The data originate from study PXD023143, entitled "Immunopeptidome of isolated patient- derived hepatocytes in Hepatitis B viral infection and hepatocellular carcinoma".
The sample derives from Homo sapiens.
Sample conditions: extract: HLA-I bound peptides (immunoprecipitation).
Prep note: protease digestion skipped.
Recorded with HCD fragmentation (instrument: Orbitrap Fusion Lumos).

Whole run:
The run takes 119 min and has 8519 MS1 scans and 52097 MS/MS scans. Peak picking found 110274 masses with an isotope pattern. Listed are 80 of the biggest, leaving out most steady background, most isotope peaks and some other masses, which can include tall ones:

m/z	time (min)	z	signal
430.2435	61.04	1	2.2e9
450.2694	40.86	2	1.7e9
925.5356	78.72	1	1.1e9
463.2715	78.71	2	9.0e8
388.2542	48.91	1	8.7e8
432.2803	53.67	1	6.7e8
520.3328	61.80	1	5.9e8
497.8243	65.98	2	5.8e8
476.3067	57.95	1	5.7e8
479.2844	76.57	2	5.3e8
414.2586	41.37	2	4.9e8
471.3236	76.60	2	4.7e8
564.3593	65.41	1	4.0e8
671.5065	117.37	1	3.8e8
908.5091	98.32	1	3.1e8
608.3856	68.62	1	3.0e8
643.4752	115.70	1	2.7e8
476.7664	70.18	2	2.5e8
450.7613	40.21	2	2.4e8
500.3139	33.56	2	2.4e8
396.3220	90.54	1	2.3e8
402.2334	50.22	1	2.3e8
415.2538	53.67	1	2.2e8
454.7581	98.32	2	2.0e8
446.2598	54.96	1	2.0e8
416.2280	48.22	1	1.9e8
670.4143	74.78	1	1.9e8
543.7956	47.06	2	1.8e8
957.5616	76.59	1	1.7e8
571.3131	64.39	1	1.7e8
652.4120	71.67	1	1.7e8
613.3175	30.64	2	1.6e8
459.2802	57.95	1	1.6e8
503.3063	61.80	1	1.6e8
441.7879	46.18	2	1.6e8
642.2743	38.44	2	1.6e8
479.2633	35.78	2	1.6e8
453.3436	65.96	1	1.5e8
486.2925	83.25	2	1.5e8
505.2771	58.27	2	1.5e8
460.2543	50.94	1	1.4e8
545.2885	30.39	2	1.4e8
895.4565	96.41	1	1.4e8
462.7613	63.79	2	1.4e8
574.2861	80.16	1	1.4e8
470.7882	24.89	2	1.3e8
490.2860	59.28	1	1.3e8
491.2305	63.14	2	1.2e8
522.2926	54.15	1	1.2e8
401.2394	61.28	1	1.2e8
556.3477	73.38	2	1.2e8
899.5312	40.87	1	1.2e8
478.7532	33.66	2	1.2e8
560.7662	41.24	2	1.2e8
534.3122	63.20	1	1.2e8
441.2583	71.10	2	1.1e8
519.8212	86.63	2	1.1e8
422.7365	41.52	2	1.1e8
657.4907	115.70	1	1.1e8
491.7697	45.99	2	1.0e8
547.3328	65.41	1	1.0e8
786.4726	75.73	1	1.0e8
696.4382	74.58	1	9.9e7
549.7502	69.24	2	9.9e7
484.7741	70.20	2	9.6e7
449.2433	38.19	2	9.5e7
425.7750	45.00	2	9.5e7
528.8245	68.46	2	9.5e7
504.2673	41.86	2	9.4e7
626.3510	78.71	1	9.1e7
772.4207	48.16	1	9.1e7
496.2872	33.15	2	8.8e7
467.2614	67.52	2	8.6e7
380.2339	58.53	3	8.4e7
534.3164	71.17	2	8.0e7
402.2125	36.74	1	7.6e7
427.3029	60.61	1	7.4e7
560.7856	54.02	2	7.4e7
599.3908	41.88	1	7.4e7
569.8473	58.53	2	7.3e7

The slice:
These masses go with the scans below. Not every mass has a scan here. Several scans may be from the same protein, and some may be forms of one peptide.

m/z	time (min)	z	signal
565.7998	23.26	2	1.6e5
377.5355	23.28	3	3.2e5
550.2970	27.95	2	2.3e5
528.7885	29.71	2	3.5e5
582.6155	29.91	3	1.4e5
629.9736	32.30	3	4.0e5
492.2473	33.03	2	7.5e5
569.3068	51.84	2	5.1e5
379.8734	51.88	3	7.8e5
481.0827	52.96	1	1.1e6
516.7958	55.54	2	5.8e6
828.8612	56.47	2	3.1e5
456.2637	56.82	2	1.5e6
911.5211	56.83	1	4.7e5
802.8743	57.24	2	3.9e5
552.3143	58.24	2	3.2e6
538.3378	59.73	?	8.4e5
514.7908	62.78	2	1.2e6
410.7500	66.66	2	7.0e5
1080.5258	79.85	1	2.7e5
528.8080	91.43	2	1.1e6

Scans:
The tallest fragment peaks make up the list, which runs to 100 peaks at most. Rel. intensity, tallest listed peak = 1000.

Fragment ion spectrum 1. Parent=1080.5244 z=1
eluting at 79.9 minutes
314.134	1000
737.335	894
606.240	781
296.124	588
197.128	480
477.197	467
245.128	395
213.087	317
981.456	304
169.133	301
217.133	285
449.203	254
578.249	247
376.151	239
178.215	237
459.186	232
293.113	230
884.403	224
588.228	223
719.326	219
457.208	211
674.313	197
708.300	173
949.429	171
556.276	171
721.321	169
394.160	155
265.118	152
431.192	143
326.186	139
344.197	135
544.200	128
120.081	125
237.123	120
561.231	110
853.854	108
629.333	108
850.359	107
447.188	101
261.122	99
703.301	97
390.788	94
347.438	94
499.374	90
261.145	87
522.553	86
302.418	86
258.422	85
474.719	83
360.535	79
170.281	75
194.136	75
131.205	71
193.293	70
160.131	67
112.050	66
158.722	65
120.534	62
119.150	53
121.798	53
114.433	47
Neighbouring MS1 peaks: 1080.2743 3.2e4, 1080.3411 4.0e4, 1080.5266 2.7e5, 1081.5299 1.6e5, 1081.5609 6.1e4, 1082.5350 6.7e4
Fragment matches: 261.145 (y_2 +EI), 737.335 (y_6), 884.403 (y_7 +F), 981.456 (y_8 +P), 197.128 (b_2 +VP), 344.197 (b_3 +F), 556.276 (b_5 +PD), 949.429 (b_8 +TYE), 719.326 (y_6-H2O), 169.133 (a_2), 296.124 (int(PDT-H2O)), 314.134 (int(PDT)), 376.151 (int(TYE-H2O)), 394.160 (int(TYE)), 457.208 (int(PFPD)), 477.197 (int(PDTY)), 606.240 (int(PDTYE)), 721.321 (int(PFPDTY)), 120.081 (imm. F)
Best hit: VPFPDTYEI
Match confidence: fairly confident
Competing matches: -

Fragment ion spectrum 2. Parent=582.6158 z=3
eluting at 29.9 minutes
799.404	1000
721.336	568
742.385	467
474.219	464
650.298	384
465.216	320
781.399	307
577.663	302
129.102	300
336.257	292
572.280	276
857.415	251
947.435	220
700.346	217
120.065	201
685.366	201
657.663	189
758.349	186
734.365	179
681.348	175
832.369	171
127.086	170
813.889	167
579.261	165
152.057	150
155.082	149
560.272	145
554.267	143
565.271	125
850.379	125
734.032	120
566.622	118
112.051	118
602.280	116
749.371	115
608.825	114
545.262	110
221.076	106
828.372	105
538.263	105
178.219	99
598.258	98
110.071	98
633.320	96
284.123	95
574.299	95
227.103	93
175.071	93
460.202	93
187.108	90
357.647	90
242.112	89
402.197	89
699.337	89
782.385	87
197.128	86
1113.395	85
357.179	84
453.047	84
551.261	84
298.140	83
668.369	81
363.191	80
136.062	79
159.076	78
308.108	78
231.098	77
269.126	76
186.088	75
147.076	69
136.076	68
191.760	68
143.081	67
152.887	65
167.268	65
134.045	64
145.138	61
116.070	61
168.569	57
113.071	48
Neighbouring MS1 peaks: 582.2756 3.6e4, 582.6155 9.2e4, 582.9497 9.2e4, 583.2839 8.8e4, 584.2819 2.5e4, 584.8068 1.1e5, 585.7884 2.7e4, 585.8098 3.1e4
Fragment matches: 120.065 (y_1 +T), 579.261 (y_5), 650.298 (y_6 +A), 721.336 (y_7 +A), 850.379 (y_8 +E), 947.435 (y_9 +P), 474.219 (y_9(2+)), 572.280 (b_5), 685.366 (b_6 +L), 742.385 (b_7 +G), 799.404 (b_8 +G), 749.371 (b_15(2+)), 813.889 (b_16(2+) +E), 231.098 (y_2-H2O), 832.369 (y_8-H2O), 465.216 (y_9-H2O(2+)), 554.267 (b_5-H2O), 781.399 (b_8-H2O), 782.385 (b_8-NH3), 127.086 (int(GP-CO)), 143.081 (int(AA)), 155.082 (int(GP)), 227.103 (int(PE)), 284.123 (int(GPE)), 298.140 (int(PEA)), 402.197 (int(AKSD)), 460.202 (int(KSDE))
Best hit: ESRAQLGGPEAAKSDET
Match confidence: confident
Competing matches: -

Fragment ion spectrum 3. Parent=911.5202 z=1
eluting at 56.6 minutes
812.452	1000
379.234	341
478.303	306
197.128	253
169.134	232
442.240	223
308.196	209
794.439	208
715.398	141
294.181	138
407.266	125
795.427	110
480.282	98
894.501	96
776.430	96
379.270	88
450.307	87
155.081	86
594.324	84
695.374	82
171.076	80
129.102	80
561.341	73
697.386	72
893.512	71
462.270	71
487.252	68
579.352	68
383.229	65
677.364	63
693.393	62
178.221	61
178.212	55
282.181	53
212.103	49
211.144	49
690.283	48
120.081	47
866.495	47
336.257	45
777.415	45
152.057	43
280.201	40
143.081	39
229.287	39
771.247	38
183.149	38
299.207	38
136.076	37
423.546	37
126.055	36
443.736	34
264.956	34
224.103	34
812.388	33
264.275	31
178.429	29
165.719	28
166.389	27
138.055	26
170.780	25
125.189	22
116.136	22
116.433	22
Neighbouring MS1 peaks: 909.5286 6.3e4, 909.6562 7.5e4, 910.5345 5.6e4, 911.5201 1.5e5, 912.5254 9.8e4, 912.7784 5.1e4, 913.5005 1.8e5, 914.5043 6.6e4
Fragment matches: 715.398 (y_7), 812.452 (y_8 +P), 197.128 (b_2 +VP), 294.181 (b_3 +P), 407.266 (b_4 +L), 478.303 (b_5 +A), 579.352 (b_6 +T), 693.393 (b_7 +N), 794.439 (b_8 +T), 487.252 (y_5-H2O), 697.386 (y_7-H2O), 795.427 (y_8-NH3), 561.341 (b_6-H2O), 776.430 (b_8-H2O), 777.415 (b_8-NH3), 169.134 (a_2), 379.270 (a_4), 450.307 (a_5), 893.512 (precursor-H2O), 894.501 (precursor-NH3), 183.149 (int(PL-CO)), 211.144 (int(PL)), 282.181 (int(PLA)), 308.196 (int(PPL)), 379.234 (int(PPLA)), 383.229 (int(PLAT)), 480.282 (int(PPLAT)), 594.324 (int(PPLATN))
Best hit: VPPLATNTV
Match confidence: confident
Competing matches: -

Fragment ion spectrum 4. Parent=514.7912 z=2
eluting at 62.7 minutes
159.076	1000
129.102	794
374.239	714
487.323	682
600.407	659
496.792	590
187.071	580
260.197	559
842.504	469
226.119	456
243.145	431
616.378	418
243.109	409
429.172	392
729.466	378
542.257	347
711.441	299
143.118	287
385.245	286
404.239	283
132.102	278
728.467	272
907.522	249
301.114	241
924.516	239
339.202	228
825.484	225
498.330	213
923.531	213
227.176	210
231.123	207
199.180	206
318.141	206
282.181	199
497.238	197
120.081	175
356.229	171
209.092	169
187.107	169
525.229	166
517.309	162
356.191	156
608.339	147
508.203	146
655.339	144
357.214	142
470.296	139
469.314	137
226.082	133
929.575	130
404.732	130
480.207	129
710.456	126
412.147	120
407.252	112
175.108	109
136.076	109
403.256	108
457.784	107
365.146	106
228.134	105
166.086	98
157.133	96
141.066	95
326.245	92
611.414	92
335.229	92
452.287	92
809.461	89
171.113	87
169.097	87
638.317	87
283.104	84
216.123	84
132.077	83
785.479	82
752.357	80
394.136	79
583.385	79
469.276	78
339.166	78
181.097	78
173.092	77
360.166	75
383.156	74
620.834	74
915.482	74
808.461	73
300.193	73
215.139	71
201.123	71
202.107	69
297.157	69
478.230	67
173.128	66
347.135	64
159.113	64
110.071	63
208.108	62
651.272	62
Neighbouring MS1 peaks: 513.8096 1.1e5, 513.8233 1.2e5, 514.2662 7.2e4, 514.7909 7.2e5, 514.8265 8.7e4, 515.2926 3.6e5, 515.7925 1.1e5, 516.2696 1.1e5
Fragment matches: 132.102 (y_1 +I), 260.197 (y_2 +K), 374.239 (y_3 +N), 487.323 (y_4 +L), 600.407 (y_5 +L), 728.467 (y_6 +Q), 842.504 (y_7 +N), 187.071 (b_2 +DA), 301.114 (b_3 +N), 429.172 (b_4 +Q), 542.257 (b_5 +L), 655.339 (b_6 +L), 356.229 (y_3-H2O), 357.214 (y_3-NH3), 469.314 (y_4-H2O), 470.296 (y_4-NH3), 583.385 (y_5-NH3), 711.441 (y_6-NH3), 825.484 (y_7-NH3), 283.104 (b_3-H2O), 412.147 (b_4-NH3), 525.229 (b_5-NH3), 638.317 (b_6-NH3), 752.357 (b_7-NH3), 159.076 (a_2), 356.191 (int(NQL)), 469.276 (int(NQLL))
Best hit: DANQLLNKI
Match confidence: confident
Competing matches: -

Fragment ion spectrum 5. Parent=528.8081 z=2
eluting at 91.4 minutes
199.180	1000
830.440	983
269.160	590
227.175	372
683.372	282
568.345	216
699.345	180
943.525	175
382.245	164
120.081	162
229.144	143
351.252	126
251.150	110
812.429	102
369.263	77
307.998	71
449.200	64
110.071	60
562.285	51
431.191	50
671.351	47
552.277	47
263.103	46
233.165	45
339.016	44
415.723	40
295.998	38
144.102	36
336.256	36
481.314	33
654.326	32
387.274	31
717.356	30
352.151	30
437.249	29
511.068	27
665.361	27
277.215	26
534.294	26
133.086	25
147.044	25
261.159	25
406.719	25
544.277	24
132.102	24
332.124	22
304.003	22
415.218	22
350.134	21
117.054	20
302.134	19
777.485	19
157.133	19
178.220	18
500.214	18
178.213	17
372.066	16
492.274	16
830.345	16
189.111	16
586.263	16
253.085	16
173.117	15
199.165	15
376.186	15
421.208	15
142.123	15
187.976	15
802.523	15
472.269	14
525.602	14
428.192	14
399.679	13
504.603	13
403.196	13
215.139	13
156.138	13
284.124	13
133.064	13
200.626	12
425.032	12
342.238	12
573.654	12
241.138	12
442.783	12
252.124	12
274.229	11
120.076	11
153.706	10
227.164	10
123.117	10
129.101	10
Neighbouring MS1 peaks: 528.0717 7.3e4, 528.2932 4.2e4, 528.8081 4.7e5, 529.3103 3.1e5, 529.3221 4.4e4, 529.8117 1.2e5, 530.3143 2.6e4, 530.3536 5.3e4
Fragment matches: 132.102 (y_1 +L), 269.160 (y_2 +H), 382.245 (y_3 +I), 481.314 (y_4 +V), 568.345 (y_5 +S), 683.372 (y_6 +D), 830.440 (y_7 +F), 415.723 (y_7(2+)), 943.525 (y_8 +L), 472.269 (y_8(2+)), 227.175 (b_2 +LL), 251.150 (y_2-H2O), 665.361 (y_6-H2O), 812.429 (y_7-H2O), 406.719 (y_7-H2O(2+)), 199.180 (a_2), 233.165 (int(LF-CO)), 261.159 (int(LF)), 263.103 (int(FD)), 284.124 (int(DSV-H2O)), 302.134 (int(DSV)), 332.124 (int(FDS-H2O)), 350.134 (int(FDS)), 376.186 (int(LFD)), 415.218 (int(DSVI)), 437.249 (int(SVIH)), 449.200 (int(FDSV)), 110.071 (imm. H), 120.081 (imm. F)
Best hit: LLFDSVIHL
Match confidence: confident
Competing matches: -

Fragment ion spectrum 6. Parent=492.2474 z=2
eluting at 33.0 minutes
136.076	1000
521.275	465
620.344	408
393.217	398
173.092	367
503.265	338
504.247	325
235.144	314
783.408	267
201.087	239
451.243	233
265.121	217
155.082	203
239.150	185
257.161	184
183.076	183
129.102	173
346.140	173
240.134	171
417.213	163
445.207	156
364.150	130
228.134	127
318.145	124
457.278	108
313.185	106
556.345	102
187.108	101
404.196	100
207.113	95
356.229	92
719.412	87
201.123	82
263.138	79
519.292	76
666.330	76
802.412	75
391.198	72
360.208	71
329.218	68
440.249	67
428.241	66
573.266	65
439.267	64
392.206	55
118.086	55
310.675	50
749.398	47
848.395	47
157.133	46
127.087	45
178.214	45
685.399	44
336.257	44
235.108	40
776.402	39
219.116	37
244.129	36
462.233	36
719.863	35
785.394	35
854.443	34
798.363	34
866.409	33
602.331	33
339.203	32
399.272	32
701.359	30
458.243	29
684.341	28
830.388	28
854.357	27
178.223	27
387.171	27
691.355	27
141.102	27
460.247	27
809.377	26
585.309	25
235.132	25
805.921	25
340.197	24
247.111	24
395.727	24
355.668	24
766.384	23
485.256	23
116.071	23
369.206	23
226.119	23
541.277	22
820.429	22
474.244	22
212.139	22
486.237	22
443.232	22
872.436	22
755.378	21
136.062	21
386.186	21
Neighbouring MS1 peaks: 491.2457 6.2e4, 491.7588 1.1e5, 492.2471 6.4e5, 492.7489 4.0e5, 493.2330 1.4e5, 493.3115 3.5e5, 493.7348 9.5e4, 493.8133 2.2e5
Fragment matches: 118.086 (y_1 +V), 265.121 (y_2 +M(+15.99)), 393.217 (y_3 +K), 521.275 (y_4 +Q), 620.344 (y_5 +V), 310.675 (y_5(2+)), 783.408 (y_6 +Y), 392.206 (y_6(2+)), 854.443 (y_7 +A), 201.087 (b_2 +EA), 364.150 (b_3 +Y), 866.409 (b_7), 201.123 (y_2-CH4SO), 247.111 (y_2-H2O), 329.218 (y_3-CH4SO), 457.278 (y_4-CH4SO), 503.265 (y_4-H2O), 504.247 (y_4-NH3), 556.345 (y_5-CH4SO), 719.412 (y_6-CH4SO), 766.384 (y_6-NH3), 360.208 (y_6-CH4SO(2+)), 183.076 (b_2-H2O), 346.140 (b_3-H2O), 445.207 (b_4-H2O), 573.266 (b_5-H2O), 701.359 (b_6-H2O), 802.412 (b_7-CH4SO), 848.395 (b_7-H2O), 173.092 (a_2), 460.247 (precursor-CH4SO(2+)), 207.113 (int(AY-CO)), 228.134 (int(VQ)), 235.108 (int(AY)), 235.144 (int(YV-CO)), 257.161 (int(QK)), 263.138 (int(YV)), 356.229 (int(VQK)), 391.198 (int(YVQ)), 404.196 (int(QKM(+15.99))), 462.233 (int(AYVQ)), 519.292 (int(YVQK)), 136.076 (imm. Y)
Best hit: EAYVQKM(+15.99)V
Match confidence: confident
Competing matches: -

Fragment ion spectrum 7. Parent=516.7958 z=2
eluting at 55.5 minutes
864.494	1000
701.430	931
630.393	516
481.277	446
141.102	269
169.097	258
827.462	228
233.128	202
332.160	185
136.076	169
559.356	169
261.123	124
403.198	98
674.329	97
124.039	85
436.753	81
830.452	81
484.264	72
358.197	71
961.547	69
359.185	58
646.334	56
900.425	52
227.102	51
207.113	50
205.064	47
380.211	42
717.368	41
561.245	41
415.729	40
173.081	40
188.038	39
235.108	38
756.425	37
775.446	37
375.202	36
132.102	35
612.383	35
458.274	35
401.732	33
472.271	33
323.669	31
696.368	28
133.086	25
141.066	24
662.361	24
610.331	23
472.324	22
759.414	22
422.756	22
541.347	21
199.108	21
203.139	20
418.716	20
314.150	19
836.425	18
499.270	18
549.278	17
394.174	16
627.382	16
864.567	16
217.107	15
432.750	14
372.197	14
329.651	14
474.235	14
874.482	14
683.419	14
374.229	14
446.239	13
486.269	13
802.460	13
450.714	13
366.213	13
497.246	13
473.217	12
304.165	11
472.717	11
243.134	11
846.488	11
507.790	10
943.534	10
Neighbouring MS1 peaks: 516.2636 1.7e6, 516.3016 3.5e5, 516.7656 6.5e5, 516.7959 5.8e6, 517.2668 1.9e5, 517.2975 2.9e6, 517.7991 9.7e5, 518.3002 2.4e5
Fragment matches: 203.139 (y_2 +LA), 472.324 (y_4 +RL), 559.356 (y_5 +S), 630.393 (y_6 +A), 701.430 (y_7 +A), 864.494 (y_8 +Y), 432.750 (y_8(2+)), 961.547 (y_9 +P), 481.277 (y_9(2+)), 169.097 (b_2 +AP), 332.160 (b_3 +Y), 403.198 (b_4 +A), 474.235 (b_5 +A), 717.368 (b_7 +SR), 359.185 (b_7(2+)), 830.452 (b_8 +L), 415.729 (b_8(2+)), 943.534 (b_9 +L), 472.271 (b_9(2+)), 541.347 (y_5-H2O), 612.383 (y_6-H2O), 683.419 (y_7-H2O), 846.488 (y_8-H2O), 314.150 (b_3-H2O), 141.102 (a_2), 304.165 (a_3), 375.202 (a_4), 446.239 (a_5), 802.460 (a_8), 507.790 (precursor-H2O(2+)), 207.113 (int(YA-CO)), 233.128 (int(PY-CO)), 235.108 (int(YA)), 261.123 (int(PY)), 646.334 (int(PYAASR)), 136.076 (imm. Y)
Best hit: APYAASRLLA
Match confidence: confident
Competing matches: -
Likely interfering peptide: GM(+15.99)AERIPEL, charge 2, m/z 516.26; its peaks: 132.102 (y_1), 205.064 (b_2), 358.197 (y_3), 561.245 (b_5), 627.382 (y_5), 674.329 (b_6), 756.425 (y_6), 827.462 (y_7), 900.425 (b_8)

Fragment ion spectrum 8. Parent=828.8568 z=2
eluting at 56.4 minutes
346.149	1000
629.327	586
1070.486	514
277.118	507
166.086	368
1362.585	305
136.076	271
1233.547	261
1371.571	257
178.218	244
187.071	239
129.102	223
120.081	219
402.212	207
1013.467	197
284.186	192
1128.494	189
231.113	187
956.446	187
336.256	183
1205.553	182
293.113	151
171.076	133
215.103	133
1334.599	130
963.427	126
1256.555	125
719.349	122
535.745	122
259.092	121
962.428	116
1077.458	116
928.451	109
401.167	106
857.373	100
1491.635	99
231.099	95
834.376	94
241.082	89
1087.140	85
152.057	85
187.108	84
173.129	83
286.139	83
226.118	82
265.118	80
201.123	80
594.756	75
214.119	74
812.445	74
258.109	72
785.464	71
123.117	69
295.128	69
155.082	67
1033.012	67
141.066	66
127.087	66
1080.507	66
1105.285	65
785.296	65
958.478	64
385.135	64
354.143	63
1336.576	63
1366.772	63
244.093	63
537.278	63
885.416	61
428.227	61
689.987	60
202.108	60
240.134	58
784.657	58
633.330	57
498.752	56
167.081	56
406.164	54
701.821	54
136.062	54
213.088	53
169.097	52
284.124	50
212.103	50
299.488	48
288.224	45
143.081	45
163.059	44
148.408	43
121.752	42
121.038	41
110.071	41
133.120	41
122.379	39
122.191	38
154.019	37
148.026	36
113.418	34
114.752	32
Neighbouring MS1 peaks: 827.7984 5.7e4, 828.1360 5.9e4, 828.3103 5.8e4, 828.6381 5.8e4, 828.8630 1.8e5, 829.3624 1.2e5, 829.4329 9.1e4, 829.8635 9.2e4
Fragment matches: 166.086 (y_1 +F), 295.128 (y_2 +E), 1013.467 (y_8), 1128.494 (y_9 +D), 1256.555 (y_10 +Q), 1371.571 (y_11 +D), 187.071 (b_2 +AD), 286.139 (b_3 +V), 401.167 (b_4 +D), 857.373 (b_8), 956.446 (b_9 +V), 1070.486 (b_10 +N), 535.745 (b_10(2+)), 1233.547 (b_11 +Y), 1362.585 (b_12 +E), 1491.635 (b_13 +E), 277.118 (y_2-H2O), 406.164 (y_3-H2O), 928.451 (a_9), 1205.553 (a_11), 1334.599 (a_12), 428.227 (int(DGRV)), 120.081 (imm. F), 136.076 (imm. Y)
Best hit: ADVDQDGRVNYEEF
Match confidence: fairly confident
Competing matches: -

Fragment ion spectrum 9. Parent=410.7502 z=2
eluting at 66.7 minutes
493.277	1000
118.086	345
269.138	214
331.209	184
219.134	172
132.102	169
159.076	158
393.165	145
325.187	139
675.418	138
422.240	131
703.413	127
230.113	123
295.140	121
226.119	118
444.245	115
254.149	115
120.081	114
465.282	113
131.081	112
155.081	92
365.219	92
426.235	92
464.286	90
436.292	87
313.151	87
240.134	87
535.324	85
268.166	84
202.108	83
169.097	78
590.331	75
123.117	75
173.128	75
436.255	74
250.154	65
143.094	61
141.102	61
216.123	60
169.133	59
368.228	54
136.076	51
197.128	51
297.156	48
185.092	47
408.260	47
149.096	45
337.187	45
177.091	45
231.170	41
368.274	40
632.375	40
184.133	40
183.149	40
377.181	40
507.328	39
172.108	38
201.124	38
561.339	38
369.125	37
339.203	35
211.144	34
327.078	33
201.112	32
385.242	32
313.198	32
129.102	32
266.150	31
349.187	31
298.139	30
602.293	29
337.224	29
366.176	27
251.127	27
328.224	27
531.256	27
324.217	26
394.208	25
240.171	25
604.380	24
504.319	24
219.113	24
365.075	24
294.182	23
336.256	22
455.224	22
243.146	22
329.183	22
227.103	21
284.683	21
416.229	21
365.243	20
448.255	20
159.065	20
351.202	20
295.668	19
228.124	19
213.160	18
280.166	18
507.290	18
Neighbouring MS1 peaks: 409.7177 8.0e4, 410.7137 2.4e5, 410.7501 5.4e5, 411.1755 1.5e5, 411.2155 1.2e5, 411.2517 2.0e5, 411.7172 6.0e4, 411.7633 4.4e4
Fragment matches: 118.086 (y_1 +V), 231.170 (y_2 +L), 328.224 (y_3 +P), 385.242 (y_4 +G), 169.097 (b_2 +AP), 240.134 (b_3 +A), 337.187 (b_4 +P), 436.255 (b_5 +V), 493.277 (b_6 +G), 590.331 (b_7 +P), 703.413 (b_8 +L), 213.160 (y_2-H2O), 141.102 (a_2), 408.260 (a_5), 465.282 (a_6), 675.418 (a_8), 254.149 (int(PVG)), 266.150 (int(PAP)), 268.166 (int(APV)), 325.187 (int(APVG)), 351.202 (int(PVGP)), 365.219 (int(PAPV)), 422.240 (int(PAPVG)), 464.286 (int(PVGPL))
Best hit: APAPVGPLV
Match confidence: leaning
Competing matches: GPALPGPLV - doubtful
Another sequence also explains some of the peaks.

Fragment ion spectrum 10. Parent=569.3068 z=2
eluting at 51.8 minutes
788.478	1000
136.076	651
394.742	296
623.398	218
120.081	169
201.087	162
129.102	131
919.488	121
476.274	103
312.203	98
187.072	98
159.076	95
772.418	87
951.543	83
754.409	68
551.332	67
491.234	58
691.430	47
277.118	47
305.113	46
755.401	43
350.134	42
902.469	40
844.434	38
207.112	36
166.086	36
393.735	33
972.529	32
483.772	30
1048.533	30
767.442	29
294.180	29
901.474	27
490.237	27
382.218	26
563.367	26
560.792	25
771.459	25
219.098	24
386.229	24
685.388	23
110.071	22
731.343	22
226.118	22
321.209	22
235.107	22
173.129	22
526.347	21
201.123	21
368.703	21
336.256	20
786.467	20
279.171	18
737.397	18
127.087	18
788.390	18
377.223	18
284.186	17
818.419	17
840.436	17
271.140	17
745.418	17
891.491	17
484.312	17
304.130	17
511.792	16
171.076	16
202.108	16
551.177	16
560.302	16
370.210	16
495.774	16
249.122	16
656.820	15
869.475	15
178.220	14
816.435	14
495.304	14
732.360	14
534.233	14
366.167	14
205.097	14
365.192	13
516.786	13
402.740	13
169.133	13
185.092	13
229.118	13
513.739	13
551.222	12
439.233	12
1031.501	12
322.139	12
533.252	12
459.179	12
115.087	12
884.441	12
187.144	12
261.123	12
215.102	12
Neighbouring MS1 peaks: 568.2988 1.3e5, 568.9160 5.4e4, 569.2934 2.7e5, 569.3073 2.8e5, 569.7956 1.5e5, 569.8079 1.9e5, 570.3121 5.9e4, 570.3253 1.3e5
Fragment matches: 166.086 (y_1 +F), 294.180 (y_2 +K), 563.367 (y_4 +RI), 691.430 (y_5 +Q), 788.478 (y_6 +P), 394.742 (y_6(2+)), 951.543 (y_7 +Y), 476.274 (y_7(2+)), 511.792 (y_8(2+) +A), 187.072 (b_2 +DA), 350.134 (b_3 +Y), 731.343 (b_6 +PQR), 844.434 (b_7 +I), 972.529 (b_8 +K), 771.459 (y_6-NH3), 386.229 (y_6-NH3(2+)), 159.076 (a_2), 322.139 (a_3), 816.435 (a_7), 560.302 (precursor-H2O(2+)), 560.792 (precursor-NH3(2+)), 207.112 (int(AY-CO)), 226.118 (int(PQ)), 235.107 (int(AY)), 261.123 (int(YP)), 382.218 (int(PQR)), 495.304 (int(PQRI)), 526.347 (int(QRIK)), 623.398 (int(PQRIK)), 120.081 (imm. F), 136.076 (imm. Y)
Best hit: DAYPQRIKF
Match confidence: confident
Competing matches: -

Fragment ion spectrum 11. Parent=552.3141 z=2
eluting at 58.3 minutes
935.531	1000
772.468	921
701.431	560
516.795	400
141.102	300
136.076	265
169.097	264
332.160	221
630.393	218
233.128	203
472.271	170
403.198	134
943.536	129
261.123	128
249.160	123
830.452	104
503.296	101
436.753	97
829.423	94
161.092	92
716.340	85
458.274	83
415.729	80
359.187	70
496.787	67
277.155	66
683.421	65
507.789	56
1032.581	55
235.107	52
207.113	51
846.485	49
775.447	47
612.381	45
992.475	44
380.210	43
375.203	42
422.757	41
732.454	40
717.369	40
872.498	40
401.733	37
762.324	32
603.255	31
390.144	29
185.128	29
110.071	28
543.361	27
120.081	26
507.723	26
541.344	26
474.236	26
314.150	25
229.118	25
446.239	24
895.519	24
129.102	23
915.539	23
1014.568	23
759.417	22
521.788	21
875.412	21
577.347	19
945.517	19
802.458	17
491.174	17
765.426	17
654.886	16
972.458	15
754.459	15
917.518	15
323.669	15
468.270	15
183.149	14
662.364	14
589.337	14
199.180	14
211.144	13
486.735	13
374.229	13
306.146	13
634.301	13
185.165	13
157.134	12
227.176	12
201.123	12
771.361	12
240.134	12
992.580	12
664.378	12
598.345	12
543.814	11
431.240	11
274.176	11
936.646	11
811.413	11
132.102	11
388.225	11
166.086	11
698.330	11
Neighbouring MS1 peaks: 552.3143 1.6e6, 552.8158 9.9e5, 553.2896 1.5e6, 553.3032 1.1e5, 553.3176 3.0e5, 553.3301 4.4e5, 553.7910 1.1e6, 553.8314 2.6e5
Relative to scan 7, the neutral mass is about 71.04 Da heavier. Shared peaks include that scan's b_4, b_5, b_7, b_7(2+), b_8, b_8(2+), b_9 and b_9(2+). Moved by the same mass: that scan's y_2 to 274.176 (y_3 here), y_4 to 543.361 (y_5 here), y_5 to 630.393 (y_6 here), y_6 to 701.431 (y_7 here), y_7 to 772.468 (y_8 here).
Fragment matches: 161.092 (y_2 +AA), 274.176 (y_3 +L), 543.361 (y_5 +RL), 630.393 (y_6 +S), 701.431 (y_7 +A), 772.468 (y_8 +A), 935.531 (y_9 +Y), 468.270 (y_9(2+)), 1032.581 (y_10 +P), 516.795 (y_10(2+)), 169.097 (b_2 +AP), 332.160 (b_3 +Y), 403.198 (b_4 +A), 474.236 (b_5 +A), 717.369 (b_7 +SR), 359.187 (b_7(2+)), 830.452 (b_8 +L), 415.729 (b_8(2+)), 943.536 (b_9 +L), 472.271 (b_9(2+)), 1014.568 (b_10 +A), 507.789 (b_10(2+)), 612.381 (y_6-H2O), 683.421 (y_7-H2O), 754.459 (y_8-H2O), 917.518 (y_9-H2O), 314.150 (b_3-H2O), 141.102 (a_2), 375.203 (a_4), 446.239 (a_5), 802.458 (a_8), 915.539 (a_9), 157.134 (int(LA-CO)), 185.128 (int(LA)), 199.180 (int(LL-CO)), 207.113 (int(YA-CO)), 227.176 (int(LL)), 233.128 (int(PY-CO)), 235.107 (int(YA)), 261.123 (int(PY)), 306.146 (int(YAA)), 136.076 (imm. Y)
Best hit: APYAASRLLAA
Match confidence: confident
Competing matches: -
Likely interfering peptide: IYIINVHSM(+15.99), charge 2, m/z 553.29; its peaks: 277.155 (b_2), 390.144 (y_3), 603.255 (y_5), 716.340 (y_6), 829.423 (y_7)

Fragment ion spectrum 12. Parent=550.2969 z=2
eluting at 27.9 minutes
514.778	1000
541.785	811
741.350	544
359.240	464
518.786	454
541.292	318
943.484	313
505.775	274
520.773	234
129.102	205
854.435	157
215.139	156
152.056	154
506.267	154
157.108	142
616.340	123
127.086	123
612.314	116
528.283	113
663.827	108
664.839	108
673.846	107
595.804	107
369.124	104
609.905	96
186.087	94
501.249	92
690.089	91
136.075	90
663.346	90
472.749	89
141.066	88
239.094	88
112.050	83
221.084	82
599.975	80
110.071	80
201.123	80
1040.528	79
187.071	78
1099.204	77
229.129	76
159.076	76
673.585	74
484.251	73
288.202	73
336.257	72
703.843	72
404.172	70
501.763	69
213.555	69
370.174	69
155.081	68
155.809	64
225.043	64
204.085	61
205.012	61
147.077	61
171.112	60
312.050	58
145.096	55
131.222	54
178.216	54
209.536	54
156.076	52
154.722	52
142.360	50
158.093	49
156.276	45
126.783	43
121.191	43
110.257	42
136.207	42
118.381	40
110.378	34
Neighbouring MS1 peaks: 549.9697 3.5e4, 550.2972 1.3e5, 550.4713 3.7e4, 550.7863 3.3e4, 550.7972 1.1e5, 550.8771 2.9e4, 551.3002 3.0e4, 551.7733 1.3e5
Fragment matches: 359.240 (y_3 +LRA), 616.340 (y_5 +QE), 943.484 (y_8 +PTE), 484.251 (b_4), 612.314 (b_5 +Q), 741.350 (b_6 +E), 854.435 (b_7 +L), 505.775 (b_8(2+) +R), 229.129 (y_2-NH3), 541.292 (precursor-H2O(2+)), 541.785 (precursor-NH3(2+))
Best hit: RPTEQELRA
Match confidence: confident
Competing matches: -

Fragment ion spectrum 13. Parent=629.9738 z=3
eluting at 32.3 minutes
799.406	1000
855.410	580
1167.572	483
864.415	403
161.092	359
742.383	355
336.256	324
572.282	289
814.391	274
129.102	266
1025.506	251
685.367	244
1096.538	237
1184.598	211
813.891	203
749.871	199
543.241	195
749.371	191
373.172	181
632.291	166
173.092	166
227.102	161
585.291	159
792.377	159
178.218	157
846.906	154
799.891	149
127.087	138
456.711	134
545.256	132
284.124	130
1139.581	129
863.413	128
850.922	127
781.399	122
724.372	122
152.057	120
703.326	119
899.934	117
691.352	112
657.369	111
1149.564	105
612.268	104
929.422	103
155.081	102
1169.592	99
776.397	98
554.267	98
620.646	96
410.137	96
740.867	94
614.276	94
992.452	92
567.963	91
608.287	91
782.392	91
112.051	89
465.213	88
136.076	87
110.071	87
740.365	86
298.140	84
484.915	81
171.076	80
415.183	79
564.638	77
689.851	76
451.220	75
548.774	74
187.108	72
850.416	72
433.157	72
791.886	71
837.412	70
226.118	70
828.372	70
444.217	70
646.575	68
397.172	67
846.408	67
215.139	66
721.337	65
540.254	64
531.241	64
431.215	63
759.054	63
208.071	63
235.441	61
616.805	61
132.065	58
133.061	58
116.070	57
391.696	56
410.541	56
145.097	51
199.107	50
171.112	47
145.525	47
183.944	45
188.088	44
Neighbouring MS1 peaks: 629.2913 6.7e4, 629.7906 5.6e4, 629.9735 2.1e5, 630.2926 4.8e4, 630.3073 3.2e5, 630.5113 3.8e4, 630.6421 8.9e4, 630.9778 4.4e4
Relative to scan 2, the neutral mass is about 142.07 Da heavier. Recurring here: scan 2's b_5, b_6, b_7, b_8, b_15(2+) and b_16(2+). Shifted by that mass, divided by the ion's charge: scan 2's y_5 to 721.337 (y_7 here), y_6 to 792.377 (y_8 here), y_7 to 863.413 (y_9 here), y_8 to 992.452 (y_10 here), y_9(2+) to 545.256 (y_11(2+) here).
Fragment matches: 161.092 (y_2 +AA), 721.337 (y_7), 792.377 (y_8 +A), 863.413 (y_9 +A), 992.452 (y_10 +E), 545.256 (y_11(2+) +P), 444.217 (b_4), 572.282 (b_5 +Q), 685.367 (b_6 +L), 742.383 (b_7 +G), 799.406 (b_8 +G), 1025.506 (b_10 +PE), 1096.538 (b_11 +A), 548.774 (b_11(2+)), 1167.572 (b_12 +A), 749.371 (b_15(2+) +KSD), 813.891 (b_16(2+) +E), 864.415 (b_17(2+) +T), 899.934 (b_18(2+) +A), 373.172 (y_4-H2O), 703.326 (y_7-H2O), 554.267 (b_5-H2O), 724.372 (b_7-H2O), 781.399 (b_8-H2O), 782.392 (b_8-NH3), 391.696 (b_8-NH3(2+)), 540.254 (b_11-NH3(2+)), 1149.564 (b_12-H2O), 740.365 (b_15-H2O(2+)), 740.867 (b_15-NH3(2+)), 855.410 (b_17-H2O(2+)), 657.369 (a_6), 1139.581 (a_12), 127.087 (int(GP-CO)), 145.097 (int(TA-CO)), 155.081 (int(GP)), 171.112 (int(LG)), 173.092 (int(TA)), 199.107 (int(PE-CO)), 227.102 (int(PE)), 284.124 (int(GPE)), 298.140 (int(PEA)), 433.157 (int(SDET)), 749.871 (b_15(2+) isotope), 814.391 (b_16(2+) isotope)
Best hit: ESRAQLGGPEAAKSDETAA
Match confidence: confident
Competing matches: -

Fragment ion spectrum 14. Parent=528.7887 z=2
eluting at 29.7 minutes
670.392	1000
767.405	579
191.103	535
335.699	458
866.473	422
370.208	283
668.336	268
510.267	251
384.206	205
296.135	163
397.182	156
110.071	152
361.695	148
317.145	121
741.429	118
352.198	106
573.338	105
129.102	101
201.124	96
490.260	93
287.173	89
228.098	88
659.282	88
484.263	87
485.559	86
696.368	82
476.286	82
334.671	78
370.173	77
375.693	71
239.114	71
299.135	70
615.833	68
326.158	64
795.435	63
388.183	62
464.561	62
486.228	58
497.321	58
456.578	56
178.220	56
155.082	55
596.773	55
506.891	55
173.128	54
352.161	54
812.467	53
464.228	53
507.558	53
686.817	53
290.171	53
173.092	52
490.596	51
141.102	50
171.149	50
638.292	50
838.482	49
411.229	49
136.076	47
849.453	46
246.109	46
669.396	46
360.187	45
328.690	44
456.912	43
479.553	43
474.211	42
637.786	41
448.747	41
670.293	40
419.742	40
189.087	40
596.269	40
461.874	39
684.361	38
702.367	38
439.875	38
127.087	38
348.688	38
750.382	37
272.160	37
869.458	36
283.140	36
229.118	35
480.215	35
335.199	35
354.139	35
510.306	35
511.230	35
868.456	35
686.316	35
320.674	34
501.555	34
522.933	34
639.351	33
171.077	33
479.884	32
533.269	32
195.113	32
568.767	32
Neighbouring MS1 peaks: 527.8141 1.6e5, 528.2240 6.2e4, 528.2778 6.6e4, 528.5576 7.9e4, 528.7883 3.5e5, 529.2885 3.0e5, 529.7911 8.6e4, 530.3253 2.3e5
Fragment matches: 191.103 (y_2 +TA), 290.171 (y_3 +V), 668.336 (b_6), 334.671 (b_6(2+)), 767.405 (b_7 +V), 384.206 (b_7(2+)), 866.473 (b_8 +V), 484.263 (b_9(2+) +T), 173.092 (y_2-H2O), 272.160 (y_3-H2O), 326.158 (b_6-NH3(2+)), 750.382 (b_7-NH3), 375.693 (b_7-NH3(2+)), 849.453 (b_8-NH3), 141.102 (a_2), 838.482 (a_8), 696.368 (int(PKDQQV))
Best hit: APKDQQVVTA
Match confidence: fairly confident
Competing matches: IQQPQTAVTA - doubtful
Another sequence also explains some of the peaks.

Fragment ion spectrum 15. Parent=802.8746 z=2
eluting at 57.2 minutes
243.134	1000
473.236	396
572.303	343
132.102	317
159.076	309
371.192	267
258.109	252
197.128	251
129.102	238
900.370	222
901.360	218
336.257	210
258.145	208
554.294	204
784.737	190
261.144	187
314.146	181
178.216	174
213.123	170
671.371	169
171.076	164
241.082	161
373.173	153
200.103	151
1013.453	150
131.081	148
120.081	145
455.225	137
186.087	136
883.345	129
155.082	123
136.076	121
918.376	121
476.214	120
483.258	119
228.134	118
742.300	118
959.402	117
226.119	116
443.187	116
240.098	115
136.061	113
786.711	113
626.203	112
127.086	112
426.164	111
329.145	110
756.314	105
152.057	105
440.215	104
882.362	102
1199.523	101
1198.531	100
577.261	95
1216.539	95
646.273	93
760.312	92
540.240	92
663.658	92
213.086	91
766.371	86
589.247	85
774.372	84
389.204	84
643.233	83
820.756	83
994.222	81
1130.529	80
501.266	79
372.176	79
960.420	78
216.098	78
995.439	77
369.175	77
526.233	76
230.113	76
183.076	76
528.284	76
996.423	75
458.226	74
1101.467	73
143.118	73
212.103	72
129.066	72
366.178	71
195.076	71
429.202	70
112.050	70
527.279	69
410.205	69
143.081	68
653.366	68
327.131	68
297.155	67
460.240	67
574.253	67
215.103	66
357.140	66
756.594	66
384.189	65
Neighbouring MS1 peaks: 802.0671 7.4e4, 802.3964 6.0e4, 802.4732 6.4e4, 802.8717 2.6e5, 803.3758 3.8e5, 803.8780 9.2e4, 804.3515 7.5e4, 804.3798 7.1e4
Fragment matches: 132.102 (y_1 +L), 261.144 (y_2 +E), 389.204 (y_3 +Q), 460.240 (y_4 +A), 159.076 (b_2 +SA), 258.145 (b_3 +V), 373.173 (b_4 +D), 589.247 (b_6 +TD), 646.273 (b_7 +G), 760.312 (b_8 +N), 918.376 (b_10 +GT), 1216.539 (b_13 +INA), 243.134 (y_2-H2O), 371.192 (y_3-H2O), 372.176 (y_3-NH3), 742.300 (b_8-H2O), 900.370 (b_10-H2O), 901.360 (b_10-NH3), 1013.453 (b_11-H2O), 1198.531 (b_13-H2O), 1199.523 (b_13-NH3), 131.081 (a_2), 314.146 (int(NAQ)), 329.145 (int(AQE)), 443.187 (int(NAQE))
Best hit: SAVDTDGNGTINAQEL
Match confidence: confident
Competing matches: -

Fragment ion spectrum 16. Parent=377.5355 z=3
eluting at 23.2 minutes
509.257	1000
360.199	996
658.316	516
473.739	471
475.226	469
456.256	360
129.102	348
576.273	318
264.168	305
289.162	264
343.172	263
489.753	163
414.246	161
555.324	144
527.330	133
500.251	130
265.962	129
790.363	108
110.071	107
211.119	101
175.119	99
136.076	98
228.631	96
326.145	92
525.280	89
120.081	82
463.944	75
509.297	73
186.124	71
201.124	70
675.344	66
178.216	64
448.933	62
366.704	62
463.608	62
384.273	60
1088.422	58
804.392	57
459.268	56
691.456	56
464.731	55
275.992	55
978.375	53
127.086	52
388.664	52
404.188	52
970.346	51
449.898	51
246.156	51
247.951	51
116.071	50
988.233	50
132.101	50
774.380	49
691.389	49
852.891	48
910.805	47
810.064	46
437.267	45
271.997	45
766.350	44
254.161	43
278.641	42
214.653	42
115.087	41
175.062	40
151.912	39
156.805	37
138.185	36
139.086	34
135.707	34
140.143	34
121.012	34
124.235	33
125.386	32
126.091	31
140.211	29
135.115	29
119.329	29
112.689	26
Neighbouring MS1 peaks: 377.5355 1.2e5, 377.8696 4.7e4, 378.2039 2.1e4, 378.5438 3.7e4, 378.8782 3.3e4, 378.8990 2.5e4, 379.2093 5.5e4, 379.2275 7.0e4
Fragment matches: 246.156 (y_2 +RA), 360.199 (y_3 +N), 475.226 (y_4 +D), 576.273 (y_5 +T), 675.344 (y_6 +V), 790.363 (y_7 +D), 473.739 (y_8(2+) +R), 509.257 (y_9(2+) +A), 456.256 (b_4), 228.631 (b_4(2+)), 555.324 (b_5 +V), 343.172 (y_3-NH3), 658.316 (y_6-NH3), 464.731 (y_8-H2O(2+)), 500.251 (y_9-H2O(2+)), 527.330 (a_5), 201.124 (int(VT))
Best hit: IARDVTDNRA
Match confidence: confident
Competing matches: -

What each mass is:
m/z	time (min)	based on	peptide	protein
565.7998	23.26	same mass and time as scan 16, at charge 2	IARDVTDNRA	DAB2
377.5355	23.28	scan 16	IARDVTDNRA	DAB2
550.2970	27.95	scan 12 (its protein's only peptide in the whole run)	RPTEQELRA	ABT1 (rests on one peptide)
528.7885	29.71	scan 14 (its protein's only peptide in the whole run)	APKDQQVVTA	JAM2 (rests on one peptide)
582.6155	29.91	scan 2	ESRAQLGGPEAAKSDET	HSPB1
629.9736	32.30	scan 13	ESRAQLGGPEAAKSDETAA	HSPB1
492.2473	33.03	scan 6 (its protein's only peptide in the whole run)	EAYVQKM(+15.99)V	TENT5A (rests on one peptide)
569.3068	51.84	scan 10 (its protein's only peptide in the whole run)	DAYPQRIKF	OFD1 (rests on one peptide)
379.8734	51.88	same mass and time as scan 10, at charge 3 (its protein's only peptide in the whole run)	DAYPQRIKF	OFD1 (rests on one peptide)
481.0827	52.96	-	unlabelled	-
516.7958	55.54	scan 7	APYAASRLLA	SLC7A7
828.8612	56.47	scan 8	ADVDQDGRVNYEEF	CALML5, a contaminant
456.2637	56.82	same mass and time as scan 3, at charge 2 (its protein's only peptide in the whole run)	VPPLATNTV	SAP130 (rests on one peptide)
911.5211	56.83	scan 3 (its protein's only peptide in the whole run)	VPPLATNTV	SAP130 (rests on one peptide)
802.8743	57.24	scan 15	SAVDTDGNGTINAQEL	CALML5, a contaminant
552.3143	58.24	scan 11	APYAASRLLAA	SLC7A7
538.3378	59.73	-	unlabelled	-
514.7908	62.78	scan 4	DANQLLNKI	DAB2
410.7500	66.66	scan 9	APAPVGPLV (uncertain)	DAB2, if the peptide is right
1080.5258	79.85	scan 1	VPFPDTYEI	SPCS3
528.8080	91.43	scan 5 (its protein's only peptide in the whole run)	LLFDSVIHL	PLA2G12A (rests on one peptide)

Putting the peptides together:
- Scans 2 and 13: 2 peptides of Heat shock protein beta-1 (HSPB1, P04792). These scans cover residues 186-204 of its 205 residues.
- Scans 4 and 16: 2 peptides of Disabled homolog 2 (DAB2, P98082). These scans cover residues 124-133 and 703-711 of its 770 residues. Scan 9 may belong here too.
- Scans 7 and 11: 2 peptides of Y+L amino acid transporter 1 (SLC7A7, Q9UM01). These scans cover residues 153-163 of its 511 residues.
- Scans 8 and 15: 2 peptides of Calmodulin-like protein 5 (CALML5, Q9NZT1), a common contaminant. These scans cover residues 18-33 and 126-139 of its 146 residues.